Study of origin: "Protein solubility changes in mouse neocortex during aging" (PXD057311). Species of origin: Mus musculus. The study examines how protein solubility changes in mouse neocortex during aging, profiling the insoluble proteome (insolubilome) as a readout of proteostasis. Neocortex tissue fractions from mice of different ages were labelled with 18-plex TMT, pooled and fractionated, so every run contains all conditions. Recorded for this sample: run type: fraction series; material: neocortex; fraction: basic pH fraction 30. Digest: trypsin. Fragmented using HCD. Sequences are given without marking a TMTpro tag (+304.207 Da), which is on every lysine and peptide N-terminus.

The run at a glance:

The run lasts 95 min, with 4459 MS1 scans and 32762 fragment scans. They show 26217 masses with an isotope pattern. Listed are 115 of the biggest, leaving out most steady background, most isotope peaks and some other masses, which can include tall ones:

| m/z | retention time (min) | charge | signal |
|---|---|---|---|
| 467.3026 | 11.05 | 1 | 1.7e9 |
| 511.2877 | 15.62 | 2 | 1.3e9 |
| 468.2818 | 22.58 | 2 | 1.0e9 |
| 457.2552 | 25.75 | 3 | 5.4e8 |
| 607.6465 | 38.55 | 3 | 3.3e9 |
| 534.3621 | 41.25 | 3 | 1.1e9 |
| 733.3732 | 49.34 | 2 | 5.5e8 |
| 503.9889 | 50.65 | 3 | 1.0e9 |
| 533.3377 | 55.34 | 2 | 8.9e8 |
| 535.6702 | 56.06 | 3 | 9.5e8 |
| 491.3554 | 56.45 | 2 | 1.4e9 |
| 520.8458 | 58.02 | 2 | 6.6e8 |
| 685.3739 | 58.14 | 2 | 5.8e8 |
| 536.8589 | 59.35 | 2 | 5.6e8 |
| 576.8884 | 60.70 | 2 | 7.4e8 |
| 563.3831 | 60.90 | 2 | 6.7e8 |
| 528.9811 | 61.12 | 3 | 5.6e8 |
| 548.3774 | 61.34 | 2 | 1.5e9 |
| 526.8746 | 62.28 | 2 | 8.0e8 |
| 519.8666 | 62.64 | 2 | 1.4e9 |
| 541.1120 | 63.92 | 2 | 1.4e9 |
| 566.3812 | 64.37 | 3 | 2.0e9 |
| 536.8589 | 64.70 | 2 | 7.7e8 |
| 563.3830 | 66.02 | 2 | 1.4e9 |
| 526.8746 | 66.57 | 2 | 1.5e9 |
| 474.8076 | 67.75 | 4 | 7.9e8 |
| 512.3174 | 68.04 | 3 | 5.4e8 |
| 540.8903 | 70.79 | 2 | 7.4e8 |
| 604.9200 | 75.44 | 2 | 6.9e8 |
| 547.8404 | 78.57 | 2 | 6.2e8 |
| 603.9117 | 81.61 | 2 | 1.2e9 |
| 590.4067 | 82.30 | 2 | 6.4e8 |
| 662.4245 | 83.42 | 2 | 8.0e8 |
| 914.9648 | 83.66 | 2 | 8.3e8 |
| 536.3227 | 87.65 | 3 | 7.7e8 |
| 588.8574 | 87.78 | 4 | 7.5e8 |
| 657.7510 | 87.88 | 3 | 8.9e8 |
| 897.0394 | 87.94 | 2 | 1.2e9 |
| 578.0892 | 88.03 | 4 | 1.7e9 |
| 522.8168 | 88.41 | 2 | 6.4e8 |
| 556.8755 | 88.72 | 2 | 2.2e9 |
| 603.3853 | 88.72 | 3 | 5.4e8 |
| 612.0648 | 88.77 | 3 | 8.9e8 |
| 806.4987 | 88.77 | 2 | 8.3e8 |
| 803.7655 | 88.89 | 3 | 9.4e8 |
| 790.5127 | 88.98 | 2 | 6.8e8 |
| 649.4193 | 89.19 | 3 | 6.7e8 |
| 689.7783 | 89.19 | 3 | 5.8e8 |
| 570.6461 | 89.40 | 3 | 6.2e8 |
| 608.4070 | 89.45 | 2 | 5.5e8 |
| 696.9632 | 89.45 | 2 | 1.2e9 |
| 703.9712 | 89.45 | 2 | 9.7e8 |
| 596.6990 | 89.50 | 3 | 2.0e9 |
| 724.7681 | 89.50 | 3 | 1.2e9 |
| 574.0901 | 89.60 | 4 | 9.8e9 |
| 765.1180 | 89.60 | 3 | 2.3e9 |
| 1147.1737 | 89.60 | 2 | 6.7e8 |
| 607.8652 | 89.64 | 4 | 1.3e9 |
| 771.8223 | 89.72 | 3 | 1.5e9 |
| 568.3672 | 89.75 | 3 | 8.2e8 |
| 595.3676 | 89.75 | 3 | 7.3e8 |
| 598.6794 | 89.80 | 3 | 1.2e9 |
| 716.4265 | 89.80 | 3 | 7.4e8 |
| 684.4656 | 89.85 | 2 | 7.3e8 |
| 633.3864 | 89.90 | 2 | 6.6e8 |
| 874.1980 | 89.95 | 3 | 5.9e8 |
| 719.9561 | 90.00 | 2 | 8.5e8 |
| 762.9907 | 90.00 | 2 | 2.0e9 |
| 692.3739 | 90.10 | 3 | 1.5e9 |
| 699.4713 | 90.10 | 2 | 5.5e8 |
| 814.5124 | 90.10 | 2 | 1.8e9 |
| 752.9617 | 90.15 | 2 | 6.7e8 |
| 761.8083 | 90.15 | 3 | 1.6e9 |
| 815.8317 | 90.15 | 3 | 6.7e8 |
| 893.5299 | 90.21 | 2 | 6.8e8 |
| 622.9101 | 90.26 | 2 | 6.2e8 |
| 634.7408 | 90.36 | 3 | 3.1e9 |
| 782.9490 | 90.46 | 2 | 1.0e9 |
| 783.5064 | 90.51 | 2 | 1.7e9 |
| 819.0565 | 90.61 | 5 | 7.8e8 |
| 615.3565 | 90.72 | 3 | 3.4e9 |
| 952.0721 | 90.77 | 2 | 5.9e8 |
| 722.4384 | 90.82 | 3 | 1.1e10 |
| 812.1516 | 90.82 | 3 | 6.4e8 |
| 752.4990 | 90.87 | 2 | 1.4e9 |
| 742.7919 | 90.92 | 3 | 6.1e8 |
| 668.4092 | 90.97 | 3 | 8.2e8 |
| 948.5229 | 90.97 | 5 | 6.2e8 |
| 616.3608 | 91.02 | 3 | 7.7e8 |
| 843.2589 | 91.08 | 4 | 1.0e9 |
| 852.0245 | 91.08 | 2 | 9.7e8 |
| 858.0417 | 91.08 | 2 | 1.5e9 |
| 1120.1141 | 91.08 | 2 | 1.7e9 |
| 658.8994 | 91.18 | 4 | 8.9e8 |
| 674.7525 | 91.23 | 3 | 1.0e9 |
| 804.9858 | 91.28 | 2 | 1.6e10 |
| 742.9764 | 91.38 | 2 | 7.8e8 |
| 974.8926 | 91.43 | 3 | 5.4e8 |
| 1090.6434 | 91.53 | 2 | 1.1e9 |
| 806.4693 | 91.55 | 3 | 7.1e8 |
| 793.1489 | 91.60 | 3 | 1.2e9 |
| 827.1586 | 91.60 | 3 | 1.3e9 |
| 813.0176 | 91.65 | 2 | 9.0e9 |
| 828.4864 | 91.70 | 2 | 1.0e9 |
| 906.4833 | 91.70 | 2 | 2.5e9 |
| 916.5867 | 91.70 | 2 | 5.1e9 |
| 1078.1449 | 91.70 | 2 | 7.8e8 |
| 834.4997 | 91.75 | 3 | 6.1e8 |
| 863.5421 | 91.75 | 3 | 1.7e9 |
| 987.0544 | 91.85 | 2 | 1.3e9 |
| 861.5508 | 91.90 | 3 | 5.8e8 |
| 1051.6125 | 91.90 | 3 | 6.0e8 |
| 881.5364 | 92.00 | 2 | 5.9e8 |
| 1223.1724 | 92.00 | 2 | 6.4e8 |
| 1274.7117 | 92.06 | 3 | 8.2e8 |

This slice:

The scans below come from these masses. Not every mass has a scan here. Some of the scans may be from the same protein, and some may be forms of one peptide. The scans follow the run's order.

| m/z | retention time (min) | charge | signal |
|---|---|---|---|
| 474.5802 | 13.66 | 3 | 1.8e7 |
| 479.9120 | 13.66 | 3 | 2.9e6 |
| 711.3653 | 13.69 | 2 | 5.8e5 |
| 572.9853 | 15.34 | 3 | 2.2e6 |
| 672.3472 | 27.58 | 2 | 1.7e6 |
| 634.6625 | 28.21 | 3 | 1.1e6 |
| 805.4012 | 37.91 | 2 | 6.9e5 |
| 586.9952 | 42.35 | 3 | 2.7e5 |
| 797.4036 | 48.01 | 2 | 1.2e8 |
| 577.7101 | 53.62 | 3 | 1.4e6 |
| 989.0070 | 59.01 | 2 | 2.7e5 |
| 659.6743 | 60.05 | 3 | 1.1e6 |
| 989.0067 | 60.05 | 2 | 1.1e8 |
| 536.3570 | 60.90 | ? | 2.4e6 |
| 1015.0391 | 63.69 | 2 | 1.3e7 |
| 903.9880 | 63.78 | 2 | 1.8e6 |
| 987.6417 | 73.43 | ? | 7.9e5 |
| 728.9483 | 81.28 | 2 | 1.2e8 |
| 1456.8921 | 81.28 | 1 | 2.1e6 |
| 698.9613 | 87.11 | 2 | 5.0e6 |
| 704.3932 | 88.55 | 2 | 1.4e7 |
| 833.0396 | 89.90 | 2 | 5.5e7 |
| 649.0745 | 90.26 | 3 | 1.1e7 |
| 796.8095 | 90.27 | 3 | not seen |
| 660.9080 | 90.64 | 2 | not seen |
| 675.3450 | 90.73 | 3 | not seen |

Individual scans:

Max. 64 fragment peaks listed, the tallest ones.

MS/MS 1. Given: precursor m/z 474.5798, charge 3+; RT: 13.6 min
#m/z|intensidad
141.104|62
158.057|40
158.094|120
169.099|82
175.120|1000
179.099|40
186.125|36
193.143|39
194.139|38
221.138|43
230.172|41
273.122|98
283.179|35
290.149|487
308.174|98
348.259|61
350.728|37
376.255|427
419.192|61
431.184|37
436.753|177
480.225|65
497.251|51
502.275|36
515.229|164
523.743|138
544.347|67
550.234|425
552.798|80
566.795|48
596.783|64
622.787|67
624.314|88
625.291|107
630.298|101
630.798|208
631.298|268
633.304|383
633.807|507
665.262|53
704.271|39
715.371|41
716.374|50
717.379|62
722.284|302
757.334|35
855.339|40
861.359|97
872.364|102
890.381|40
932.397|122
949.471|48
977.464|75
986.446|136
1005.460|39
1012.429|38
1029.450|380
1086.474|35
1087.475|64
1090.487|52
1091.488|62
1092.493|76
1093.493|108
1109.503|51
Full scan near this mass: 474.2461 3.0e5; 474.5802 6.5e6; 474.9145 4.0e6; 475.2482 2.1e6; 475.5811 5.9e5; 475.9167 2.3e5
Matches:
  APARGDMEDR [99%]
Protein: Rabphilin-3A (Rph3a, P47708)
Peak annotations: {"175.120": "y1 +R", "290.149": "y2 +D", "419.192": "y3 +E", "550.234": "y4 +M", "665.262": "y5 +D", "722.284": "y6 +G", "523.743": "y9²⁺ +PAR", "376.255": "b1 +A", "544.347": "b3 +PA", "350.728": "b4²⁺ +R", "436.753": "b6²⁺ +GD", "502.275": "b7²⁺ +M", "566.795": "b8²⁺ +E", "624.314": "b9²⁺ +D", "158.094": "y1-NH3", "273.122": "y2-NH3", "704.271": "y6-H2O", "861.359": "y7-NH3", "431.184": "y7-NH3²⁺", "932.397": "y8-NH3", "1029.450": "y9-NH3", "515.229": "y9-NH3²⁺", "348.259": "a1", "141.104": "int PA-CO", "169.099": "int PA", "497.251": "int PARGD"}

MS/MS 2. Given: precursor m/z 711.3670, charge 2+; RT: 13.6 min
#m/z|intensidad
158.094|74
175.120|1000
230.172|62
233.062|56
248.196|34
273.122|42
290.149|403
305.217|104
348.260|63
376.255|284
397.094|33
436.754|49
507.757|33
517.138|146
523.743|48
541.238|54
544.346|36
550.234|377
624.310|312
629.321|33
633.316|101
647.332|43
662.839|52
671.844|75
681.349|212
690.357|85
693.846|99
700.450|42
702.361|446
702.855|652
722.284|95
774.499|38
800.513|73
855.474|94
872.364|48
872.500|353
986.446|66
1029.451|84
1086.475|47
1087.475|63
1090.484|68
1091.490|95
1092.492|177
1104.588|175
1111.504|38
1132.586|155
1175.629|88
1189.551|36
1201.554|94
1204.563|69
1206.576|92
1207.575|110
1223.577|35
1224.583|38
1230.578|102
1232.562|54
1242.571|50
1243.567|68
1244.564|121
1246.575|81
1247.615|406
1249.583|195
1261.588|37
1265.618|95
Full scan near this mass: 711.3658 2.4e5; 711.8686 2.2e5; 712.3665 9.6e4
Same neutral mass as scan 1, in a different charge state and at about the same time. Shared peaks include that scan's b3, b6²⁺, b9²⁺, y1, y2, y4, y6 and y9²⁺.
Matches:
  APARGDMEDR [99%]
Protein: Rabphilin-3A (Rph3a, P47708)
Peak annotations: {"175.120": "y1 +R", "290.149": "y2 +D", "550.234": "y4 +ME", "722.284": "y6 +GD", "523.743": "y9²⁺ +PAR", "376.255": "b1 +A", "544.346": "b3 +PA", "700.450": "b4 +R", "872.500": "b6 +GD", "436.754": "b6²⁺", "1132.586": "b8 +ME", "1247.615": "b9 +D", "624.310": "b9²⁺", "158.094": "y1-NH3", "273.122": "y2-NH3", "1029.451": "y9-NH3", "855.474": "b6-NH3", "1230.578": "b9-NH3", "348.260": "a1", "1104.588": "a8", "702.361": "p-H2O²⁺", "702.855": "p-NH3²⁺", "305.217": "intact tag"}

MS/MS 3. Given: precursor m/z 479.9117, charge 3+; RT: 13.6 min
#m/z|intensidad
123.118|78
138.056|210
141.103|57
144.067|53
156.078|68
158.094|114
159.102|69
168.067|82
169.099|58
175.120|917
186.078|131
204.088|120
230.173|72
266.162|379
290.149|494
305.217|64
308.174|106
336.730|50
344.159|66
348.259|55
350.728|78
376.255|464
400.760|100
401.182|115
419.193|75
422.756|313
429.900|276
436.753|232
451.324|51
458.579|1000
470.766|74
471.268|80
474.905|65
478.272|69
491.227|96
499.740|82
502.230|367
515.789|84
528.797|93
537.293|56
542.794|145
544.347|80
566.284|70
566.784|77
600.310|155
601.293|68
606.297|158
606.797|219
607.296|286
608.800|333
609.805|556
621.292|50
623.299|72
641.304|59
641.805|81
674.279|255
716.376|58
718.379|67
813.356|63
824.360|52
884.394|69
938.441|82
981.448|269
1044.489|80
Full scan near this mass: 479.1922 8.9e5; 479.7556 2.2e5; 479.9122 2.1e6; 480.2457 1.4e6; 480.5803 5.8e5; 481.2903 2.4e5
Relative to scan 2, the neutral mass is about 15.99 Da heavier. Recurring here: that scan's b1, b3, b6²⁺, y1 and y2.
Matches:
  APARGDM(ox)EDR [99%]
Protein: Rabphilin-3A (Rph3a, P47708)
Peak annotations: {"175.120": "y1 +R", "290.149": "y2 +D", "419.193": "y3 +E", "376.255": "b1 +A", "544.347": "b3 +PA", "350.728": "b4²⁺ +R", "436.753": "b6²⁺ +GD", "158.094": "y1-NH3", "401.182": "y3-H2O", "502.230": "y4-CH4SO", "674.279": "y6-CH4SO", "566.284": "b8-NH3²⁺", "623.299": "b9-H2O²⁺", "348.259": "a1", "458.579": "p-CH4SO³⁺", "305.217": "intact tag", "566.784": "b8-NH3²⁺ iso1"}

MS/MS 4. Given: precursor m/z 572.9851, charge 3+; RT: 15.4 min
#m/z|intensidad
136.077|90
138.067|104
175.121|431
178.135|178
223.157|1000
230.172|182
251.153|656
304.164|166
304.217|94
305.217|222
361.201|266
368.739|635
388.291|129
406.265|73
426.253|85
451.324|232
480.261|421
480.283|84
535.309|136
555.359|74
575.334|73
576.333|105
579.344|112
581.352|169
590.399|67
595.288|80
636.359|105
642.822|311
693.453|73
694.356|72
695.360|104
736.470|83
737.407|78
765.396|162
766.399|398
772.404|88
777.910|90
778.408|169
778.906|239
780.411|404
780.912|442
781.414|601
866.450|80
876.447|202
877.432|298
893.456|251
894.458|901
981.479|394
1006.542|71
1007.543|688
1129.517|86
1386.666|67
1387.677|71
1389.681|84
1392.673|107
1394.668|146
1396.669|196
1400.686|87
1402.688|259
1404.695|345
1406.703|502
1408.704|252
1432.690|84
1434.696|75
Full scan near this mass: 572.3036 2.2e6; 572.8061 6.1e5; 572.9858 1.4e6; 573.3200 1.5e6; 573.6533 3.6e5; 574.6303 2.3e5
Matches:
  TETTEDERK [90%]
Protein: 1-phosphatidylinositol 3-phosphate 5-kinase (Pikfyve, Q9Z1T6)
Peak annotations: {"451.324": "y1 +K", "304.217": "y2²⁺ +R", "736.470": "y3 +E", "368.739": "y3²⁺", "426.253": "y4²⁺ +D", "361.201": "y6³⁺ +TE", "406.265": "b1 +T", "535.309": "b2 +E", "636.359": "b3 +T", "737.407": "b4 +T", "866.450": "b5 +E", "981.479": "b6 +D", "590.399": "y2-NH3", "305.217": "intact tag"}

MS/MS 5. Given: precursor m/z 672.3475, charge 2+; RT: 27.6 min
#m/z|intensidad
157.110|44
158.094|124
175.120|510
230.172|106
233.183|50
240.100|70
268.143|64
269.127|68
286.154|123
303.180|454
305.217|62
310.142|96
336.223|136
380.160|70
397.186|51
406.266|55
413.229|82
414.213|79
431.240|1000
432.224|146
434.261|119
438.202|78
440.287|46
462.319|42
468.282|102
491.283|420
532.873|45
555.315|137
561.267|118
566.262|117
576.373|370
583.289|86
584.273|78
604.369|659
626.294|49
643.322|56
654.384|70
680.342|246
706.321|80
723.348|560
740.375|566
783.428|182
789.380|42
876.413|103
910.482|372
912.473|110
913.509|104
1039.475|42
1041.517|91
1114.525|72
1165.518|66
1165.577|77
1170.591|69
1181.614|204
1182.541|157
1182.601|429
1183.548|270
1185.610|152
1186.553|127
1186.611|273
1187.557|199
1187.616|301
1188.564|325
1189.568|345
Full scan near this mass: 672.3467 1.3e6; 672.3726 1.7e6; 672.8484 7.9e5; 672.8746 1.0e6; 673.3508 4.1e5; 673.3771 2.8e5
Matches:
  YSVEEEQR [99%]
Protein: Protocadherin-19 (Pcdh19, Q80TF3)
Peak annotations: {"175.120": "y1 +R", "303.180": "y2 +Q", "432.224": "y3 +E", "561.267": "y4 +E", "789.380": "y6 +VE", "876.413": "y7 +S", "468.282": "b1 +Y", "555.315": "b2 +S", "654.384": "b3 +V", "783.428": "b4 +E", "912.473": "b5 +E", "1041.517": "b6 +E", "157.110": "y1-H2O", "158.094": "y1-NH3", "286.154": "y2-NH3", "414.213": "y3-H2O", "440.287": "a1", "305.217": "intact tag"}
Looks chimeric with: EGIPPDQQR/2 at m/z 672.37, with y3 431.240, b2 491.283, b3 604.369, y5 643.322, y6 740.375, y8 910.482, b6 913.509

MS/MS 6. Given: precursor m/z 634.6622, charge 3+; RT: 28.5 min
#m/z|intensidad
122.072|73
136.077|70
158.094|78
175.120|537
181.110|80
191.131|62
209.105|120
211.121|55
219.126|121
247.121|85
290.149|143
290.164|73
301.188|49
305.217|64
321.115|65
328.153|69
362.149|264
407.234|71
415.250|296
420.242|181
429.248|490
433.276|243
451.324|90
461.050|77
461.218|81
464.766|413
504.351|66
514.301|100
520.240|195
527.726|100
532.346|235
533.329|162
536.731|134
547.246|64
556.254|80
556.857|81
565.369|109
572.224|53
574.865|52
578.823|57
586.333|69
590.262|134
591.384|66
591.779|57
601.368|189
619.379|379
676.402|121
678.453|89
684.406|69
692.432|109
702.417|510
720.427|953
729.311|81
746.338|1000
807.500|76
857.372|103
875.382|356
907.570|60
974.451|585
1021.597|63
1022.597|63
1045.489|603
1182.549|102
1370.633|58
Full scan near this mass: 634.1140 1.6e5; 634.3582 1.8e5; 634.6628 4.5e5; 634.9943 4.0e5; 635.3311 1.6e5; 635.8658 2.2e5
Matches:
  GAVSTHAVEPETEDR [99%]
Protein: Erythrocyte membrane protein band 4.1 like 1 (Epb41l1, E9PV14)
Peak annotations: {"175.120": "y1 +R", "290.149": "y2 +D", "520.240": "y4 +TE", "746.338": "y6 +PE", "875.382": "y7 +E", "974.451": "y8 +V", "1045.489": "y9 +A", "1182.549": "y10 +H", "591.779": "y10²⁺", "1370.633": "y12 +ST", "433.276": "b2 +GA", "532.346": "b3 +V", "619.379": "b4 +S", "720.427": "b5 +T", "429.248": "b6²⁺ +H", "464.766": "b7²⁺ +A", "514.301": "b8²⁺ +V", "578.823": "b9²⁺ +E", "158.094": "y1-NH3", "729.311": "y6-NH3", "857.372": "y7-H2O", "601.368": "b4-H2O", "702.417": "b5-H2O", "420.242": "b6-H2O²⁺", "504.351": "a3", "591.384": "a4", "692.432": "a5", "181.110": "int HA-CO", "209.105": "int HA", "328.153": "int PET", "572.224": "int PETED", "305.217": "intact tag"}

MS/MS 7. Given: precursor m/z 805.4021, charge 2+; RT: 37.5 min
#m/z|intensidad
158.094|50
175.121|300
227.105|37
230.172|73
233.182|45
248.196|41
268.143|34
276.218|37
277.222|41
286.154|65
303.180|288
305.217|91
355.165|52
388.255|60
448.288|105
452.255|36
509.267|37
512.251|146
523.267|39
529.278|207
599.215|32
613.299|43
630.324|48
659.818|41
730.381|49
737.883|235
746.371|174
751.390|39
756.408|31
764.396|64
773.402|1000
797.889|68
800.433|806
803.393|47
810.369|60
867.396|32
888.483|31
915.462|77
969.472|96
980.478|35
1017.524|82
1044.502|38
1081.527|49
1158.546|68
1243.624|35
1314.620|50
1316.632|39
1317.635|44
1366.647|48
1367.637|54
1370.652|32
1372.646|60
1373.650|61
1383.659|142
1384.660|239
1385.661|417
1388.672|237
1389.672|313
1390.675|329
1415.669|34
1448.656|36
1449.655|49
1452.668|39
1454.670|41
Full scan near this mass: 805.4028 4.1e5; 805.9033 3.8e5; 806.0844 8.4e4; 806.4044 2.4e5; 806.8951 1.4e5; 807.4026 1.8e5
Matches:
  M(ox)NEDGLTPEQR [99%]
Protein: Visinin-like protein 1 (Vsnl1, P62761)
Peak annotations: {"175.121": "y1 +R", "303.180": "y2 +Q", "529.278": "y4 +PE", "630.324": "y5 +T", "800.433": "y7 +GL", "915.462": "y8 +D", "1044.502": "y9 +E", "1158.546": "y10 +N", "452.255": "b1 +M(ox)", "810.369": "b4 +NED", "867.396": "b5 +G", "980.478": "b6 +L", "1081.527": "b7 +T", "158.094": "y1-NH3", "286.154": "y2-NH3", "512.251": "y4-NH3", "613.299": "y5-NH3", "746.371": "b4-CH4SO", "803.393": "b5-CH4SO", "1017.524": "b7-CH4SO", "1243.624": "b9-CH4SO", "773.402": "p-CH4SO²⁺", "355.165": "int PEQ", "305.217": "intact tag"}

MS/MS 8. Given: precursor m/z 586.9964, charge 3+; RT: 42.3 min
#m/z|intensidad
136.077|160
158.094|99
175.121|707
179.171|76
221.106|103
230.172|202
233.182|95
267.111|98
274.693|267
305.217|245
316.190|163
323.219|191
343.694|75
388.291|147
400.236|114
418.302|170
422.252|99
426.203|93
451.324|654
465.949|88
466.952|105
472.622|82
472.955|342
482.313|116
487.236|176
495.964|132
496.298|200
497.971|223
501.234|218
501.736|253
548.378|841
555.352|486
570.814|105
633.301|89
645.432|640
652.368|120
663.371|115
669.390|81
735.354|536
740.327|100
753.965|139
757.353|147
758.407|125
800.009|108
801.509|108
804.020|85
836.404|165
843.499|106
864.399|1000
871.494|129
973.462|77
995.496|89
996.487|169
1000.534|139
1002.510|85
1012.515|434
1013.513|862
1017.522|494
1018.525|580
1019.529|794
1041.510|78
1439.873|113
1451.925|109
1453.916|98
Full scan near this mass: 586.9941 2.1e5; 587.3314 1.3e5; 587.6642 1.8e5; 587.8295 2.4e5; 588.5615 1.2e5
Matches:
  EGEDEHLPPK [98%]
Protein: CXADR-like membrane protein (Clmp, Q8R373)
Peak annotations: {"451.324": "y1 +K", "548.378": "y2 +P", "274.693": "y2²⁺", "645.432": "y3 +P", "323.219": "y3²⁺", "735.354": "b4", "864.399": "b5 +E", "501.234": "b6²⁺ +H", "836.404": "a5", "305.217": "intact tag", "501.736": "b6²⁺ iso1"}

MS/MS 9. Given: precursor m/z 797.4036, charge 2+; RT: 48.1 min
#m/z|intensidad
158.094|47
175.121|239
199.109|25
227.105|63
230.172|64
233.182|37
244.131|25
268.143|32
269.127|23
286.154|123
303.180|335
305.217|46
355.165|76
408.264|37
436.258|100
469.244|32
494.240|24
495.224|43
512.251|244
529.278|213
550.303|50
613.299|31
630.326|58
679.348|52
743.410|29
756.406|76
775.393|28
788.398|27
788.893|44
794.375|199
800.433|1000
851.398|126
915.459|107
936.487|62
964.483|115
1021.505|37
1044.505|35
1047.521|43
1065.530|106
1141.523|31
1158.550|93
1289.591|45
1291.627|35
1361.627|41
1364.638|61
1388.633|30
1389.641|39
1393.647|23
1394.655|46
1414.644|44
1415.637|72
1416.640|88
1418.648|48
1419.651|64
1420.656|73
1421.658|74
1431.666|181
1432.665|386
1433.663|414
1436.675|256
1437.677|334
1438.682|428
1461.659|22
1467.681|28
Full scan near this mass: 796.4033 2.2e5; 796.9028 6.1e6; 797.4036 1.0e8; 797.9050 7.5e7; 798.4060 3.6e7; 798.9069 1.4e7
Against scan 7, this peptide measures about 16.00 Da lighter. Shared peaks include scan 7's y1, y2, y4, y5, y7, y8, y9 and y10. Shifted by that mass: that scan's b1 to 436.258, b4 to 794.375, b5 to 851.398, b6 to 964.483, b7 to 1065.530.
Matches:
  MNEDGLTPEQR [99%]
Protein: Visinin-like protein 1 (Vsnl1, P62761)
Peak annotations: {"175.121": "y1 +R", "303.180": "y2 +Q", "529.278": "y4 +PE", "630.326": "y5 +T", "743.410": "y6 +L", "800.433": "y7 +G", "915.459": "y8 +D", "1044.505": "y9 +E", "1158.550": "y10 +N", "436.258": "b1 +M", "550.303": "b2 +N", "679.348": "b3 +E", "794.375": "b4 +D", "851.398": "b5 +G", "964.483": "b6 +L", "1065.530": "b7 +T", "1291.627": "b9 +PE", "158.094": "y1-NH3", "286.154": "y2-NH3", "512.251": "y4-NH3", "613.299": "y5-NH3", "1141.523": "y10-NH3", "1047.521": "b7-H2O", "408.264": "a1", "936.487": "a6", "788.398": "p-H2O²⁺", "788.893": "p-NH3²⁺", "199.109": "int TP", "227.105": "int PE", "355.165": "int PEQ", "305.217": "intact tag"}

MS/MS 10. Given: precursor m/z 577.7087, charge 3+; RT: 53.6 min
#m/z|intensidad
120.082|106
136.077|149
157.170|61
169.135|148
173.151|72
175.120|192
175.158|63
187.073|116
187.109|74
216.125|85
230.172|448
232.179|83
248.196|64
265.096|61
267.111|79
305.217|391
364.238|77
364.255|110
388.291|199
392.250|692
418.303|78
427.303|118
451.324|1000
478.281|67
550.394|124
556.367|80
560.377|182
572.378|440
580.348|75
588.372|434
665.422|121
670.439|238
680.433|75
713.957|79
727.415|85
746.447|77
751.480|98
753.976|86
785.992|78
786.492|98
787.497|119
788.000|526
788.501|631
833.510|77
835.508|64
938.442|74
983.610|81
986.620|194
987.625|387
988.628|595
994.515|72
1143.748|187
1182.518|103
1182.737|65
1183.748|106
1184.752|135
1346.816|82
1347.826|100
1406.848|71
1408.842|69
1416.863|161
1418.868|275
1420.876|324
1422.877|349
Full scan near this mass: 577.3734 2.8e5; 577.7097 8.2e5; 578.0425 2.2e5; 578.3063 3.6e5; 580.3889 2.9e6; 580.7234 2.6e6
Matches: unidentified

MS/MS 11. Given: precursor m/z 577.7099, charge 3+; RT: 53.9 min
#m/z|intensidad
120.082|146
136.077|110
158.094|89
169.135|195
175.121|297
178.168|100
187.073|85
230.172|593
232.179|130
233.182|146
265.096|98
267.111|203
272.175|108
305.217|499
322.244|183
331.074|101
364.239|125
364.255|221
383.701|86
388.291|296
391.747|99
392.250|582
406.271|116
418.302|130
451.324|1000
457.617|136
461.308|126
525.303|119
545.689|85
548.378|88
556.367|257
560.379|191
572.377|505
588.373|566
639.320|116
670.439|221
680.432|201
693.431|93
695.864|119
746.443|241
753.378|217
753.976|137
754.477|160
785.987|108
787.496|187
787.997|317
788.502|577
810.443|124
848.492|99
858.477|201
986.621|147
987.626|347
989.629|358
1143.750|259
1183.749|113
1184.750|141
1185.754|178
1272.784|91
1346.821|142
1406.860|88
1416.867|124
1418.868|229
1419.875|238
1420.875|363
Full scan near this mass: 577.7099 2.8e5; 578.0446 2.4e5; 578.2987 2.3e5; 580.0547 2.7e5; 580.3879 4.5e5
Matches:
  SPVPYKK [30%]
Protein: 1-phosphatidylinositol 3-phosphate 5-kinase (Pikfyve, Q9Z1T6), if the peptide is right
Peak annotations: {"451.324": "y1 +K", "1143.750": "y4 +PYK", "572.377": "y4²⁺", "670.439": "y6²⁺ +PV", "392.250": "b1 +S", "588.373": "b3 +PV", "848.492": "b5 +PY", "364.255": "a1", "461.308": "a2", "560.379": "a3", "693.431": "int PYK", "136.077": "imm Y", "305.217": "intact tag"}

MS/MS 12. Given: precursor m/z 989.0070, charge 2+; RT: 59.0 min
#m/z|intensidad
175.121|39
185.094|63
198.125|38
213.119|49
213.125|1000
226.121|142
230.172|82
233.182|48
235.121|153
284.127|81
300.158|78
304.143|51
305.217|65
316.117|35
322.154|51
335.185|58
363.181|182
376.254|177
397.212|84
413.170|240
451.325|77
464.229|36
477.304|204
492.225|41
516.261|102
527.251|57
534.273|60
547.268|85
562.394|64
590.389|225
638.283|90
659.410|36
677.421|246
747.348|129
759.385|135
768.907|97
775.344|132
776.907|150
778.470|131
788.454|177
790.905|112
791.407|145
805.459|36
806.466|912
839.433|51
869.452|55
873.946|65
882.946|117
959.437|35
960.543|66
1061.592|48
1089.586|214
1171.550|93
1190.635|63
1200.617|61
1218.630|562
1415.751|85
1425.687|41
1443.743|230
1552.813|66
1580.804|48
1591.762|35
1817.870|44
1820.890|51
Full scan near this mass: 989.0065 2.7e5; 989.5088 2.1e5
Matches:
  ATLSEPGEEPQHPSPP [99%]
Protein: Protein phosphatase 1 regulatory subunit 1B (Ppp1r1b, Q60829)
Peak annotations: {"213.125": "y2 +PP", "300.158": "y3 +S", "397.212": "y4 +P", "534.273": "y5 +H", "759.385": "y7 +PQ", "1171.550": "y11", "376.254": "b1 +A", "477.304": "b2 +T", "590.389": "b3 +L", "677.421": "b4 +S", "806.466": "b5 +E", "960.543": "b7 +PG", "1089.586": "b8 +E", "1218.630": "b9 +E", "1443.743": "b11 +PQ", "1580.804": "b12 +H", "790.905": "b12²⁺", "839.433": "b13²⁺ +P", "882.946": "b14²⁺ +S", "516.261": "y5-H2O", "659.410": "b4-H2O", "788.454": "b5-H2O", "1200.617": "b9-H2O", "873.946": "b14-H2O²⁺", "562.394": "a3", "778.470": "a5", "1061.592": "a8", "1190.635": "a9", "1415.751": "a11", "1552.813": "a12", "185.094": "int PS", "198.125": "int PQ-CO", "226.121": "int PQ", "235.121": "int HP", "284.127": "int EPG", "304.143": "int HPS-H2O", "316.117": "int GEE", "322.154": "int HPS", "363.181": "int PQH", "413.170": "int EPGE", "492.225": "int EPQH", "547.268": "int PQHPS", "638.283": "int PGEEPQ", "305.217": "intact tag", "791.407": "b12²⁺ iso1"}

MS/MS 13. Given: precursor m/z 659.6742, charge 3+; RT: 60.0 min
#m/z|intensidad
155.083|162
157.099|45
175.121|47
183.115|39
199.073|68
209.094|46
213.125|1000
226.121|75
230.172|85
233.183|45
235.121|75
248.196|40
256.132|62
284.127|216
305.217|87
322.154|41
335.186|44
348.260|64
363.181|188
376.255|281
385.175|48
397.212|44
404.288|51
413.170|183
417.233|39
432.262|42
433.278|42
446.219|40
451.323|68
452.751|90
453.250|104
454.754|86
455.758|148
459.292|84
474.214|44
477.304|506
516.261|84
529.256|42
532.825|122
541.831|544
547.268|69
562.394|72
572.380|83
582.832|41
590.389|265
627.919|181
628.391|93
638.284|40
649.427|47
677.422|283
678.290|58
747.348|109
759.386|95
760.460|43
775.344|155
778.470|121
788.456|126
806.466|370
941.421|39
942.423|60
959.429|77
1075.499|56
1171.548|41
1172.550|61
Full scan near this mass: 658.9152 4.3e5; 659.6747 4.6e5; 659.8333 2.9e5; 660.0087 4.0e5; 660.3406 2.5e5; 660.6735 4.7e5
The same neutral mass as scan 12, at another charge. Recurring here: that scan's b2, b3, b4, b5, y2, y4, y7 and y11.
Matches:
  ATLSEPGEEPQHPSPP [99%]
Protein: Protein phosphatase 1 regulatory subunit 1B (Ppp1r1b, Q60829)
Peak annotations: {"213.125": "y2 +PP", "397.212": "y4 +PS", "759.386": "y7 +PQH", "1171.548": "y11", "376.255": "b1 +A", "477.304": "b2 +T", "590.389": "b3 +L", "677.422": "b4 +S", "806.466": "b5 +E", "516.261": "y5-H2O", "459.292": "b2-H2O", "572.380": "b3-H2O", "788.456": "b5-H2O", "348.260": "a1", "562.394": "a3", "649.427": "a4", "778.470": "a5", "155.083": "int PG", "226.121": "int PQ", "235.121": "int HP", "284.127": "int EPG", "322.154": "int HPS", "363.181": "int PQH", "413.170": "int EPGE", "547.268": "int PQHPS", "638.284": "int PGEEPQ", "305.217": "intact tag"}

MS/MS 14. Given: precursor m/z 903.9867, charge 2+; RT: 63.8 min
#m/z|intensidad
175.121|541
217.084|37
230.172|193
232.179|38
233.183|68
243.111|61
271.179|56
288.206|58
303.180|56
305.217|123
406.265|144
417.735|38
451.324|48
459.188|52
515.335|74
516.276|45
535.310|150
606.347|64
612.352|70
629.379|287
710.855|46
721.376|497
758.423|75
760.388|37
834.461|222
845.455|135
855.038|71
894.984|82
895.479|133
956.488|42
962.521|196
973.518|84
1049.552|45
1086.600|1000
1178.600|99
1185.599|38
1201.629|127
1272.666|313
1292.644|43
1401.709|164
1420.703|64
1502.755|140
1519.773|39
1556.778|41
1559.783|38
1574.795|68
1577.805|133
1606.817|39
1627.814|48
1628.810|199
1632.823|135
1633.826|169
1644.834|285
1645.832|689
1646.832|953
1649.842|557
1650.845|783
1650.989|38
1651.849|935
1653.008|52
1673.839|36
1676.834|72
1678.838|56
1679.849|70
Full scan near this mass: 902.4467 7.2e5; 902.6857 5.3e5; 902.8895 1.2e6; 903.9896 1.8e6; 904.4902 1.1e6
Matches:
  TEADLQSENQVLR [99%]
Protein: [F-actin]-monooxygenase MICAL1 (Mical1, Q8VDP3)
Peak annotations: {"175.121": "y1 +R", "288.206": "y2 +L", "515.335": "y4 +QV", "629.379": "y5 +N", "758.423": "y6 +E", "845.455": "y7 +S", "973.518": "y8 +Q", "1086.600": "y9 +L", "1201.629": "y10 +D", "1272.666": "y11 +A", "1401.709": "y12 +E", "406.265": "b1 +T", "535.310": "b2 +E", "606.347": "b3 +A", "721.376": "b4 +D", "834.461": "b5 +L", "962.521": "b6 +Q", "1049.552": "b7 +S", "1178.600": "b8 +E", "1292.644": "b9 +N", "1420.703": "b10 +Q", "1519.773": "b11 +V", "271.179": "y2-NH3", "612.352": "y5-NH3", "956.488": "y8-NH3", "1502.755": "b11-NH3", "894.984": "p-H2O²⁺", "895.479": "p-NH3²⁺", "217.084": "int SE", "243.111": "int NQ", "459.188": "int QSEN", "305.217": "intact tag"}

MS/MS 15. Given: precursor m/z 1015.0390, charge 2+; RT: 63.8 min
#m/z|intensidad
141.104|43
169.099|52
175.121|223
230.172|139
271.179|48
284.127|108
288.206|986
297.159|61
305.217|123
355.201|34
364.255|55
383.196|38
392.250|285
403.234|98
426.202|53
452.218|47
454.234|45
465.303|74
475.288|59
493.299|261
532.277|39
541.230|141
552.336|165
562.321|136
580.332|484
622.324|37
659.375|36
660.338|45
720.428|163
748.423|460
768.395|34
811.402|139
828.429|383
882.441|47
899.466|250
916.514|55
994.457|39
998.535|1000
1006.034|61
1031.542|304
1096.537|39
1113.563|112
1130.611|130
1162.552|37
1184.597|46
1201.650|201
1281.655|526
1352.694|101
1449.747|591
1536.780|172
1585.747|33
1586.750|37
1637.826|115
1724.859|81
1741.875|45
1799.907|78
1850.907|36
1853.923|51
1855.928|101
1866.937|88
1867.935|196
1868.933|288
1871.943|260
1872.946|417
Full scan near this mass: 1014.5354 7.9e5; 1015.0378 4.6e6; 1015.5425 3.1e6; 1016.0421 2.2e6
Matches:
  STSPAPADVAPAQEDLR [99%]
Protein: Ras GTPase-activating protein-binding protein 1 (G3bp1, P97855)
Peak annotations: {"175.121": "y1 +R", "288.206": "y2 +L", "403.234": "y3 +D", "532.277": "y4 +E", "660.338": "y5 +Q", "828.429": "y7 +PA", "899.466": "y8 +A", "998.535": "y9 +V", "1113.563": "y10 +D", "1184.597": "y11 +A", "1281.655": "y12 +P", "1352.694": "y13 +A", "1449.747": "y14 +P", "1536.780": "y15 +S", "1637.826": "y16 +T", "392.250": "b1 +S", "493.299": "b2 +T", "580.332": "b3 +S", "748.423": "b5 +PA", "916.514": "b7 +PA", "1031.542": "b8 +D", "1130.611": "b9 +V", "1201.650": "b10 +A", "1741.875": "b15", "271.179": "y2-NH3", "811.402": "y7-NH3", "882.441": "y8-NH3", "1096.537": "y10-NH3", "475.288": "b2-H2O", "562.321": "b3-H2O", "659.375": "b4-H2O", "1724.859": "b15-NH3", "364.255": "a1", "465.303": "a2", "552.336": "a3", "720.428": "a5", "1006.034": "p-H2O²⁺", "141.104": "int PA-CO", "169.099": "int PA", "284.127": "int PAD", "297.159": "int PAQ", "383.196": "int PADV", "426.202": "int PAQE", "452.218": "int PAPAD", "454.234": "int PADVA", "541.230": "int PAQED", "305.217": "intact tag"}

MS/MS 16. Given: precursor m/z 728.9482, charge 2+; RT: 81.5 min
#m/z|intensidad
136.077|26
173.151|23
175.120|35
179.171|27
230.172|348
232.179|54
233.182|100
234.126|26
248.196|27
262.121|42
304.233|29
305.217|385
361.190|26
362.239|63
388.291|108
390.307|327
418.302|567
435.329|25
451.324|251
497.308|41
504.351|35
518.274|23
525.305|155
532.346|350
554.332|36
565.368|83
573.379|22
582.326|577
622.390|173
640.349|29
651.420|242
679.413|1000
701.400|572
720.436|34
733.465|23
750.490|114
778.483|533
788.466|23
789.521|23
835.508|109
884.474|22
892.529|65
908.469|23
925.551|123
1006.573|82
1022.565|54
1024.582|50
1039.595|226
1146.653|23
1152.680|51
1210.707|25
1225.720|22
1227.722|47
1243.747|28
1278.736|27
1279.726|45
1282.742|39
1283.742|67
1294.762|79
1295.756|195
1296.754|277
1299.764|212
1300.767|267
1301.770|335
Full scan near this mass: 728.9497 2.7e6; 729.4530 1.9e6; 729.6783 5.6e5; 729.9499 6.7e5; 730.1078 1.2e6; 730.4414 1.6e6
Matches:
  INFVGGNK [99%]
Protein: Zinc finger RNA-binding protein (Zfr, O88532)
Peak annotations: {"451.324": "y1 +K", "565.368": "y2 +N", "622.390": "y3 +G", "925.551": "y6 +FVG", "1039.595": "y7 +N", "418.302": "b1 +I", "532.346": "b2 +N", "679.413": "b3 +F", "778.483": "b4 +V", "835.508": "b5 +G", "892.529": "b6 +G", "1006.573": "b7 +N", "1022.565": "y7-NH3", "390.307": "a1", "504.351": "a2", "651.420": "a3", "750.490": "a4", "720.436": "p-NH3²⁺", "234.126": "int NF-CO", "262.121": "int NF", "361.190": "int NFV", "305.217": "intact tag"}

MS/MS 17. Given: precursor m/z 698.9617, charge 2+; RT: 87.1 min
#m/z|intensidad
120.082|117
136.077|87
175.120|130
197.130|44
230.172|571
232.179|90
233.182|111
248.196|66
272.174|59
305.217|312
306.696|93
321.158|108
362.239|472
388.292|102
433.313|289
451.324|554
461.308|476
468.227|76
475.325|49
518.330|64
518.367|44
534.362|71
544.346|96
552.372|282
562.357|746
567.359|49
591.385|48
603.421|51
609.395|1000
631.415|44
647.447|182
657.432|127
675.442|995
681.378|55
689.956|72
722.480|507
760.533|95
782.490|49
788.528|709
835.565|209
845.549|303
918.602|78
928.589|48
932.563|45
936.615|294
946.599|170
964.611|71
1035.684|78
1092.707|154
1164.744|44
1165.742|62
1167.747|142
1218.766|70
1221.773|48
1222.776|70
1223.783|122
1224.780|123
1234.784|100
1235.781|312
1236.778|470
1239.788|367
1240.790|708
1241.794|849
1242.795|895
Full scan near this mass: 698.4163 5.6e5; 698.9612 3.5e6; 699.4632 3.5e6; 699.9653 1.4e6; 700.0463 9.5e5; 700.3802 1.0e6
Matches:
  GVTLLGTK [99%]
Protein: Transmembrane protein 132E (Tmem132e, Q6IEE6)
Peak annotations: {"451.324": "y1 +K", "552.372": "y2 +T", "609.395": "y3 +G", "722.480": "y4 +L", "835.565": "y5 +L", "936.615": "y6 +T", "1035.684": "y7 +V", "362.239": "b1 +G", "461.308": "b2 +V", "562.357": "b3 +T", "675.442": "b4 +L", "788.528": "b5 +L", "845.549": "b6 +G", "946.599": "b7 +T", "591.385": "y3-H2O", "918.602": "y6-H2O", "544.346": "b3-H2O", "657.432": "b4-H2O", "928.589": "b7-H2O", "433.313": "a2", "534.362": "a3", "647.447": "a4", "760.533": "a5", "689.956": "p-H2O²⁺", "305.217": "intact tag"}

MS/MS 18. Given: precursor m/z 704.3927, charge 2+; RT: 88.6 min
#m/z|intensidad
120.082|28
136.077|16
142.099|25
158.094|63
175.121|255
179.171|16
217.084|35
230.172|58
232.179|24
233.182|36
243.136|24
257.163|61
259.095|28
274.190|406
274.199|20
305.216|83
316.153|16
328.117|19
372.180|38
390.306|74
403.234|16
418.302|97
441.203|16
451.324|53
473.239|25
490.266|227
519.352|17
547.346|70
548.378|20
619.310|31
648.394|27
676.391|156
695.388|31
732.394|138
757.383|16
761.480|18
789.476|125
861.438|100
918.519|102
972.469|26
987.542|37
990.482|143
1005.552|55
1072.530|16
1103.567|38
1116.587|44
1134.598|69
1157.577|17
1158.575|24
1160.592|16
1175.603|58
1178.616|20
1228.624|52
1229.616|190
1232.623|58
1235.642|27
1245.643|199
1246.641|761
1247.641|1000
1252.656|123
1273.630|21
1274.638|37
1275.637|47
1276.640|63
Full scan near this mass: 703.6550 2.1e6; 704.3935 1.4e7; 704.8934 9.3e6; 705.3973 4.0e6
Matches:
  IEELESEVR [99%]
Protein: Homer protein homolog 2 (Homer2, Q9QWW1)
Peak annotations: {"175.121": "y1 +R", "274.190": "y2 +V", "403.234": "y3 +E", "490.266": "y4 +S", "619.310": "y5 +E", "732.394": "y6 +L", "861.438": "y7 +E", "990.482": "y8 +E", "418.302": "b1 +I", "547.346": "b2 +E", "676.391": "b3 +E", "789.476": "b4 +L", "918.519": "b5 +E", "1005.552": "b6 +S", "1134.598": "b7 +E", "158.094": "y1-NH3", "257.163": "y2-NH3", "473.239": "y4-NH3", "972.469": "y8-H2O", "987.542": "b6-H2O", "1116.587": "b7-H2O", "390.306": "a1", "519.352": "a2", "648.394": "a3", "761.480": "a4", "695.388": "p-H2O²⁺", "217.084": "int ES", "243.136": "int EL", "259.095": "int EE", "316.153": "int SEV", "372.180": "int EEL", "305.216": "intact tag"}

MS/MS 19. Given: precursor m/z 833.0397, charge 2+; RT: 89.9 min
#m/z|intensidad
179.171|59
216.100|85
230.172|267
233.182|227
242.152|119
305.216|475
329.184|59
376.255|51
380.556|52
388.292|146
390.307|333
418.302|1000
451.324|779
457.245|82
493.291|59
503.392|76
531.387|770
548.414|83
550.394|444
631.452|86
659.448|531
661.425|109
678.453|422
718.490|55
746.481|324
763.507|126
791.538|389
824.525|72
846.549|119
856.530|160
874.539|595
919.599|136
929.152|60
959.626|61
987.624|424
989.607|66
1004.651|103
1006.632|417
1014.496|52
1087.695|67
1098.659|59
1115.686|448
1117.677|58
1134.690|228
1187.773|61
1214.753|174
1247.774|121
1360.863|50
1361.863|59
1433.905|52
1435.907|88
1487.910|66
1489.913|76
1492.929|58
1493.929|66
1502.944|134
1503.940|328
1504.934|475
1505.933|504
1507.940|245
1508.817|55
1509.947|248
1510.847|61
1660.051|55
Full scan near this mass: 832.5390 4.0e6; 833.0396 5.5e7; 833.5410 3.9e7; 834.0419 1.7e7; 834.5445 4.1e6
Matches:
  LLQSQLQVK [99%]
Protein: Splicing factor 45 (Rbm17, Q8JZX4)
Peak annotations: {"451.324": "y1 +K", "550.394": "y2 +V", "678.453": "y3 +Q", "791.538": "y4 +L", "919.599": "y5 +Q", "1006.632": "y6 +S", "1134.690": "y7 +Q", "1247.774": "y8 +L", "418.302": "b1 +L", "531.387": "b2 +L", "659.448": "b3 +Q", "746.481": "b4 +S", "874.539": "b5 +Q", "987.624": "b6 +L", "1115.686": "b7 +Q", "1214.753": "b8 +V", "661.425": "y3-NH3", "989.607": "y6-NH3", "856.530": "b5-H2O", "1098.659": "b7-NH3", "390.307": "a1", "503.392": "a2", "631.452": "a3", "718.490": "a4", "846.549": "a5", "959.626": "a6", "1087.695": "a7", "824.525": "p-NH3²⁺", "216.100": "int QS", "242.152": "int LQ", "329.184": "int LQS", "457.245": "int LQSQ", "305.216": "intact tag"}

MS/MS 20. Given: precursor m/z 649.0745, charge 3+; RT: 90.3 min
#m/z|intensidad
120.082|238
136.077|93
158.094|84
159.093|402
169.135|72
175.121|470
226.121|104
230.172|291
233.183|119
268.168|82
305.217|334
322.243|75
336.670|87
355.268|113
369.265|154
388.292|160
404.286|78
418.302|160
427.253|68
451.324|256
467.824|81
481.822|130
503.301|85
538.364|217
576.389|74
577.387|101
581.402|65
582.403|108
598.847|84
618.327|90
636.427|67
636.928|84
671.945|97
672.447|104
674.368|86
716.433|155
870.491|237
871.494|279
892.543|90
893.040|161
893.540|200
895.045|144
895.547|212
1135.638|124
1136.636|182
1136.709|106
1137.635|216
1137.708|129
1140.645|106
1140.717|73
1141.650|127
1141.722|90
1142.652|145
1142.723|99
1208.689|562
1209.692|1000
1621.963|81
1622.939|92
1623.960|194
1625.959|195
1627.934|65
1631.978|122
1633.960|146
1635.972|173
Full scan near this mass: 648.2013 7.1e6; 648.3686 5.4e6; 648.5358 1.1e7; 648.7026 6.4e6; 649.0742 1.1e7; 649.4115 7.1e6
Matches:
  KPGALPVAWLER [99%]
Protein: GPI-anchor transamidase component GPAA1 (Gpaa1, Q9WTK3)
Peak annotations: {"175.121": "y1 +R", "674.368": "y5", "870.491": "y7 +PV", "1208.689": "y11", "369.265": "b1²⁺ +K", "481.822": "b4²⁺ +PGA", "538.364": "b5²⁺ +L", "636.427": "b7²⁺ +PV", "671.945": "b8²⁺ +A", "158.094": "y1-NH3", "226.121": "int PGA", "268.168": "int PVA", "159.093": "imm W", "305.217": "intact tag", "636.928": "b7²⁺ iso1", "672.447": "b8²⁺ iso1"}

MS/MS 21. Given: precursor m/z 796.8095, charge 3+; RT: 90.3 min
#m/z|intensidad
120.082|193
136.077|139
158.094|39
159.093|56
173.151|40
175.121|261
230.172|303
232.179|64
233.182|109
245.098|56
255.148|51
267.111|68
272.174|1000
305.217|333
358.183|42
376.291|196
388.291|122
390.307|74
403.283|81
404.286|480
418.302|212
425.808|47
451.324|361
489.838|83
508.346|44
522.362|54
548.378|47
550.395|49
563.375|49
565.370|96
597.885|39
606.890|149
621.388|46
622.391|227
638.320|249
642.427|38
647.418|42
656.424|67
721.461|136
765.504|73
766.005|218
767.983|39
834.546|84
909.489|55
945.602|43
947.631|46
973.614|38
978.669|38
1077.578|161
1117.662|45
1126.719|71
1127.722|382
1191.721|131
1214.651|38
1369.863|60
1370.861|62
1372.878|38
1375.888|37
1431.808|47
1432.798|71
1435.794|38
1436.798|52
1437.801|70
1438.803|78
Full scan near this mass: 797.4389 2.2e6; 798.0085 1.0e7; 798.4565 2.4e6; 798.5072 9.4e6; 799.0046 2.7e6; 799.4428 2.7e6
Matches:
  KIQFSVPAPPSQLDPR [99%]
Protein: Protein phosphatase 1 regulatory subunit 1B (Ppp1r1b, Q60829)
Peak annotations: {"175.121": "y1 +R", "272.174": "y2 +P", "909.489": "y8", "1077.578": "y10 +PA", "425.808": "b2²⁺ +KI", "978.669": "b3 +Q", "489.838": "b3²⁺", "563.375": "b4²⁺ +F", "606.890": "b5²⁺ +S", "656.424": "b6²⁺ +V", "158.094": "y1-NH3", "255.148": "y2-NH3", "597.885": "b5-H2O²⁺", "647.418": "b6-H2O²⁺", "638.320": "int PPSQLD", "120.082": "imm F", "305.217": "intact tag"}

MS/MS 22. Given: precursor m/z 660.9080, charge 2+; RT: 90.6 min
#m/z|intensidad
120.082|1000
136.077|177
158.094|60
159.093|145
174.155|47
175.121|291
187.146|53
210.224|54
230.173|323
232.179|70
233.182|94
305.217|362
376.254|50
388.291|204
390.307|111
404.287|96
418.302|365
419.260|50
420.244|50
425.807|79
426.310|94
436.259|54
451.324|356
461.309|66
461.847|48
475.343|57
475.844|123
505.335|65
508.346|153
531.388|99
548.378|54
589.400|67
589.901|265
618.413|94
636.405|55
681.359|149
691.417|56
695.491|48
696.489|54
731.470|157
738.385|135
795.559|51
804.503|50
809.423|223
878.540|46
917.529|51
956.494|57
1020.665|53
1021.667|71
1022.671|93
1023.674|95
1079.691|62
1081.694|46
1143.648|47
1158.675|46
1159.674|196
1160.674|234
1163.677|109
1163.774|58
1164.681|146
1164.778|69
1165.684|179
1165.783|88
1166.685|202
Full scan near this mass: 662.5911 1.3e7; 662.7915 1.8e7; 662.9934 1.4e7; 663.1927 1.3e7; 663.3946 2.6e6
Matches:
  VTWLQTIR [90%]
Protein: Chaperone Ric-8A (Ric8a, Q3TIR3)
Peak annotations: {"175.121": "y1 +R", "917.529": "y7", "404.287": "b1 +V", "505.335": "b2 +T", "691.417": "b3 +W", "804.503": "b4 +L", "158.094": "y1-NH3", "159.093": "imm W", "305.217": "intact tag"}

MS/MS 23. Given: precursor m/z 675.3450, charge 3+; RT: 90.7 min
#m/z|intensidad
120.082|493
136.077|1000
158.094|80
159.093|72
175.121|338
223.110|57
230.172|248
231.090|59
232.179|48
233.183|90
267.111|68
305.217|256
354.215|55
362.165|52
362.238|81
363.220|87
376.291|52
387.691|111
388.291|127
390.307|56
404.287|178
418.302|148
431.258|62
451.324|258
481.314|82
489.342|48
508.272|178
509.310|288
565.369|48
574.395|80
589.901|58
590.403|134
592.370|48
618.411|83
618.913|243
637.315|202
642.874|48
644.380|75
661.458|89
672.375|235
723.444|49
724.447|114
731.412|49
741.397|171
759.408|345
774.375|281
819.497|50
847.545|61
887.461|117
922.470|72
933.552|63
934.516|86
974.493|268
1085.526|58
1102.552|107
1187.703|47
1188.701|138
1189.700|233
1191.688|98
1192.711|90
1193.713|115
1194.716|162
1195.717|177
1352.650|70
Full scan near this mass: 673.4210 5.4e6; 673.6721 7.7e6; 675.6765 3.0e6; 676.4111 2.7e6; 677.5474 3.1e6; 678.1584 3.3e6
Matches:
  GFYSYQSLHEWFR [99%]
Protein: Leucine-rich repeat LGI family member 2 (Lgi2, Q8K4Z0)
Peak annotations: {"175.121": "y1 +R", "508.272": "y3 +WF", "637.315": "y4 +E", "774.375": "y5 +H", "387.691": "y5²⁺", "887.461": "y6 +L", "974.493": "y7 +S", "1102.552": "y8 +Q", "1352.650": "y10 +SY", "362.238": "b1 +G", "509.310": "b2 +F", "672.375": "b3 +Y", "759.408": "b4 +S", "922.470": "b5 +Y", "158.094": "y1-NH3", "1085.526": "y8-NH3", "741.397": "b4-H2O", "481.314": "a2", "644.380": "a3", "731.412": "a4", "267.111": "int HE", "120.082": "imm F", "136.077": "imm Y", "159.093": "imm W", "305.217": "intact tag"}

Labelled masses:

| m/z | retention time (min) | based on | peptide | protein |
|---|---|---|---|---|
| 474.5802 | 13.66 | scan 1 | APARGDMEDR | Rph3a |
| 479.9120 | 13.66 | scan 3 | APARGDM(ox)EDR | Rph3a |
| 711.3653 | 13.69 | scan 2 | APARGDMEDR | Rph3a |
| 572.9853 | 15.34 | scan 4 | TETTEDERK | Pikfyve |
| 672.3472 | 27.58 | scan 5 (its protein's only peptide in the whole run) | YSVEEEQR | Pcdh19 (rests on one peptide) |
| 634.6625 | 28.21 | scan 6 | GAVSTHAVEPETEDR | Epb41l1 |
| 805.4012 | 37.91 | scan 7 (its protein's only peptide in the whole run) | M(ox)NEDGLTPEQR | Vsnl1 (rests on one peptide) |
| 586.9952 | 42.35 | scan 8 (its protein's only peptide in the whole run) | EGEDEHLPPK | Clmp (rests on one peptide) |
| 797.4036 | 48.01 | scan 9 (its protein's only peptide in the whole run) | MNEDGLTPEQR | Vsnl1 (rests on one peptide) |
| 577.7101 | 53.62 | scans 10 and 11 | SPVPYKK (only a guess) | Pikfyve, if the peptide is right |
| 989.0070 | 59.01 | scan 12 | ATLSEPGEEPQHPSPP | Ppp1r1b |
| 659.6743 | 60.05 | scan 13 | ATLSEPGEEPQHPSPP | Ppp1r1b |
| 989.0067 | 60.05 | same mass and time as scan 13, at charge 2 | ATLSEPGEEPQHPSPP | Ppp1r1b |
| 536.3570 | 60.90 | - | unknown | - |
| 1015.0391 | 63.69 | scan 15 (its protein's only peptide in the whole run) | STSPAPADVAPAQEDLR | G3bp1 (rests on one peptide) |
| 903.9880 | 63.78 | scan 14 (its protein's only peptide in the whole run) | TEADLQSENQVLR | Mical1 (rests on one peptide) |
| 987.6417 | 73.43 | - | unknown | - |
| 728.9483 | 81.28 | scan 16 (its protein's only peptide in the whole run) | INFVGGNK | Zfr (rests on one peptide) |
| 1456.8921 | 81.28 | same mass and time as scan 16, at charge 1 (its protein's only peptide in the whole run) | INFVGGNK | Zfr (rests on one peptide) |
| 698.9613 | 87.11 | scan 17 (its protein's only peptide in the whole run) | GVTLLGTK | Tmem132e (rests on one peptide) |
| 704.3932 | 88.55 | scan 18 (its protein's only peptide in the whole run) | IEELESEVR | Homer2 (rests on one peptide) |
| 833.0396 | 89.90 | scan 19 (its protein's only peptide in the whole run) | LLQSQLQVK | Rbm17 (rests on one peptide) |
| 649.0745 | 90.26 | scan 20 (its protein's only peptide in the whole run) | KPGALPVAWLER | Gpaa1 (rests on one peptide) |
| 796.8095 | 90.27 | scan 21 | KIQFSVPAPPSQLDPR | Ppp1r1b |
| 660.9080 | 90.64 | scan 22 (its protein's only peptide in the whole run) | VTWLQTIR | Ric8a (rests on one peptide) |
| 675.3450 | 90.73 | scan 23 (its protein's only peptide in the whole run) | GFYSYQSLHEWFR | Lgi2 (rests on one peptide) |

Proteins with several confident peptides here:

- Scans 12, 13 and 21: 2 peptides of Protein phosphatase 1 regulatory subunit 1B (Ppp1r1b, Q60829). These scans cover residues 8-23 and 179-194 of its 194 residues.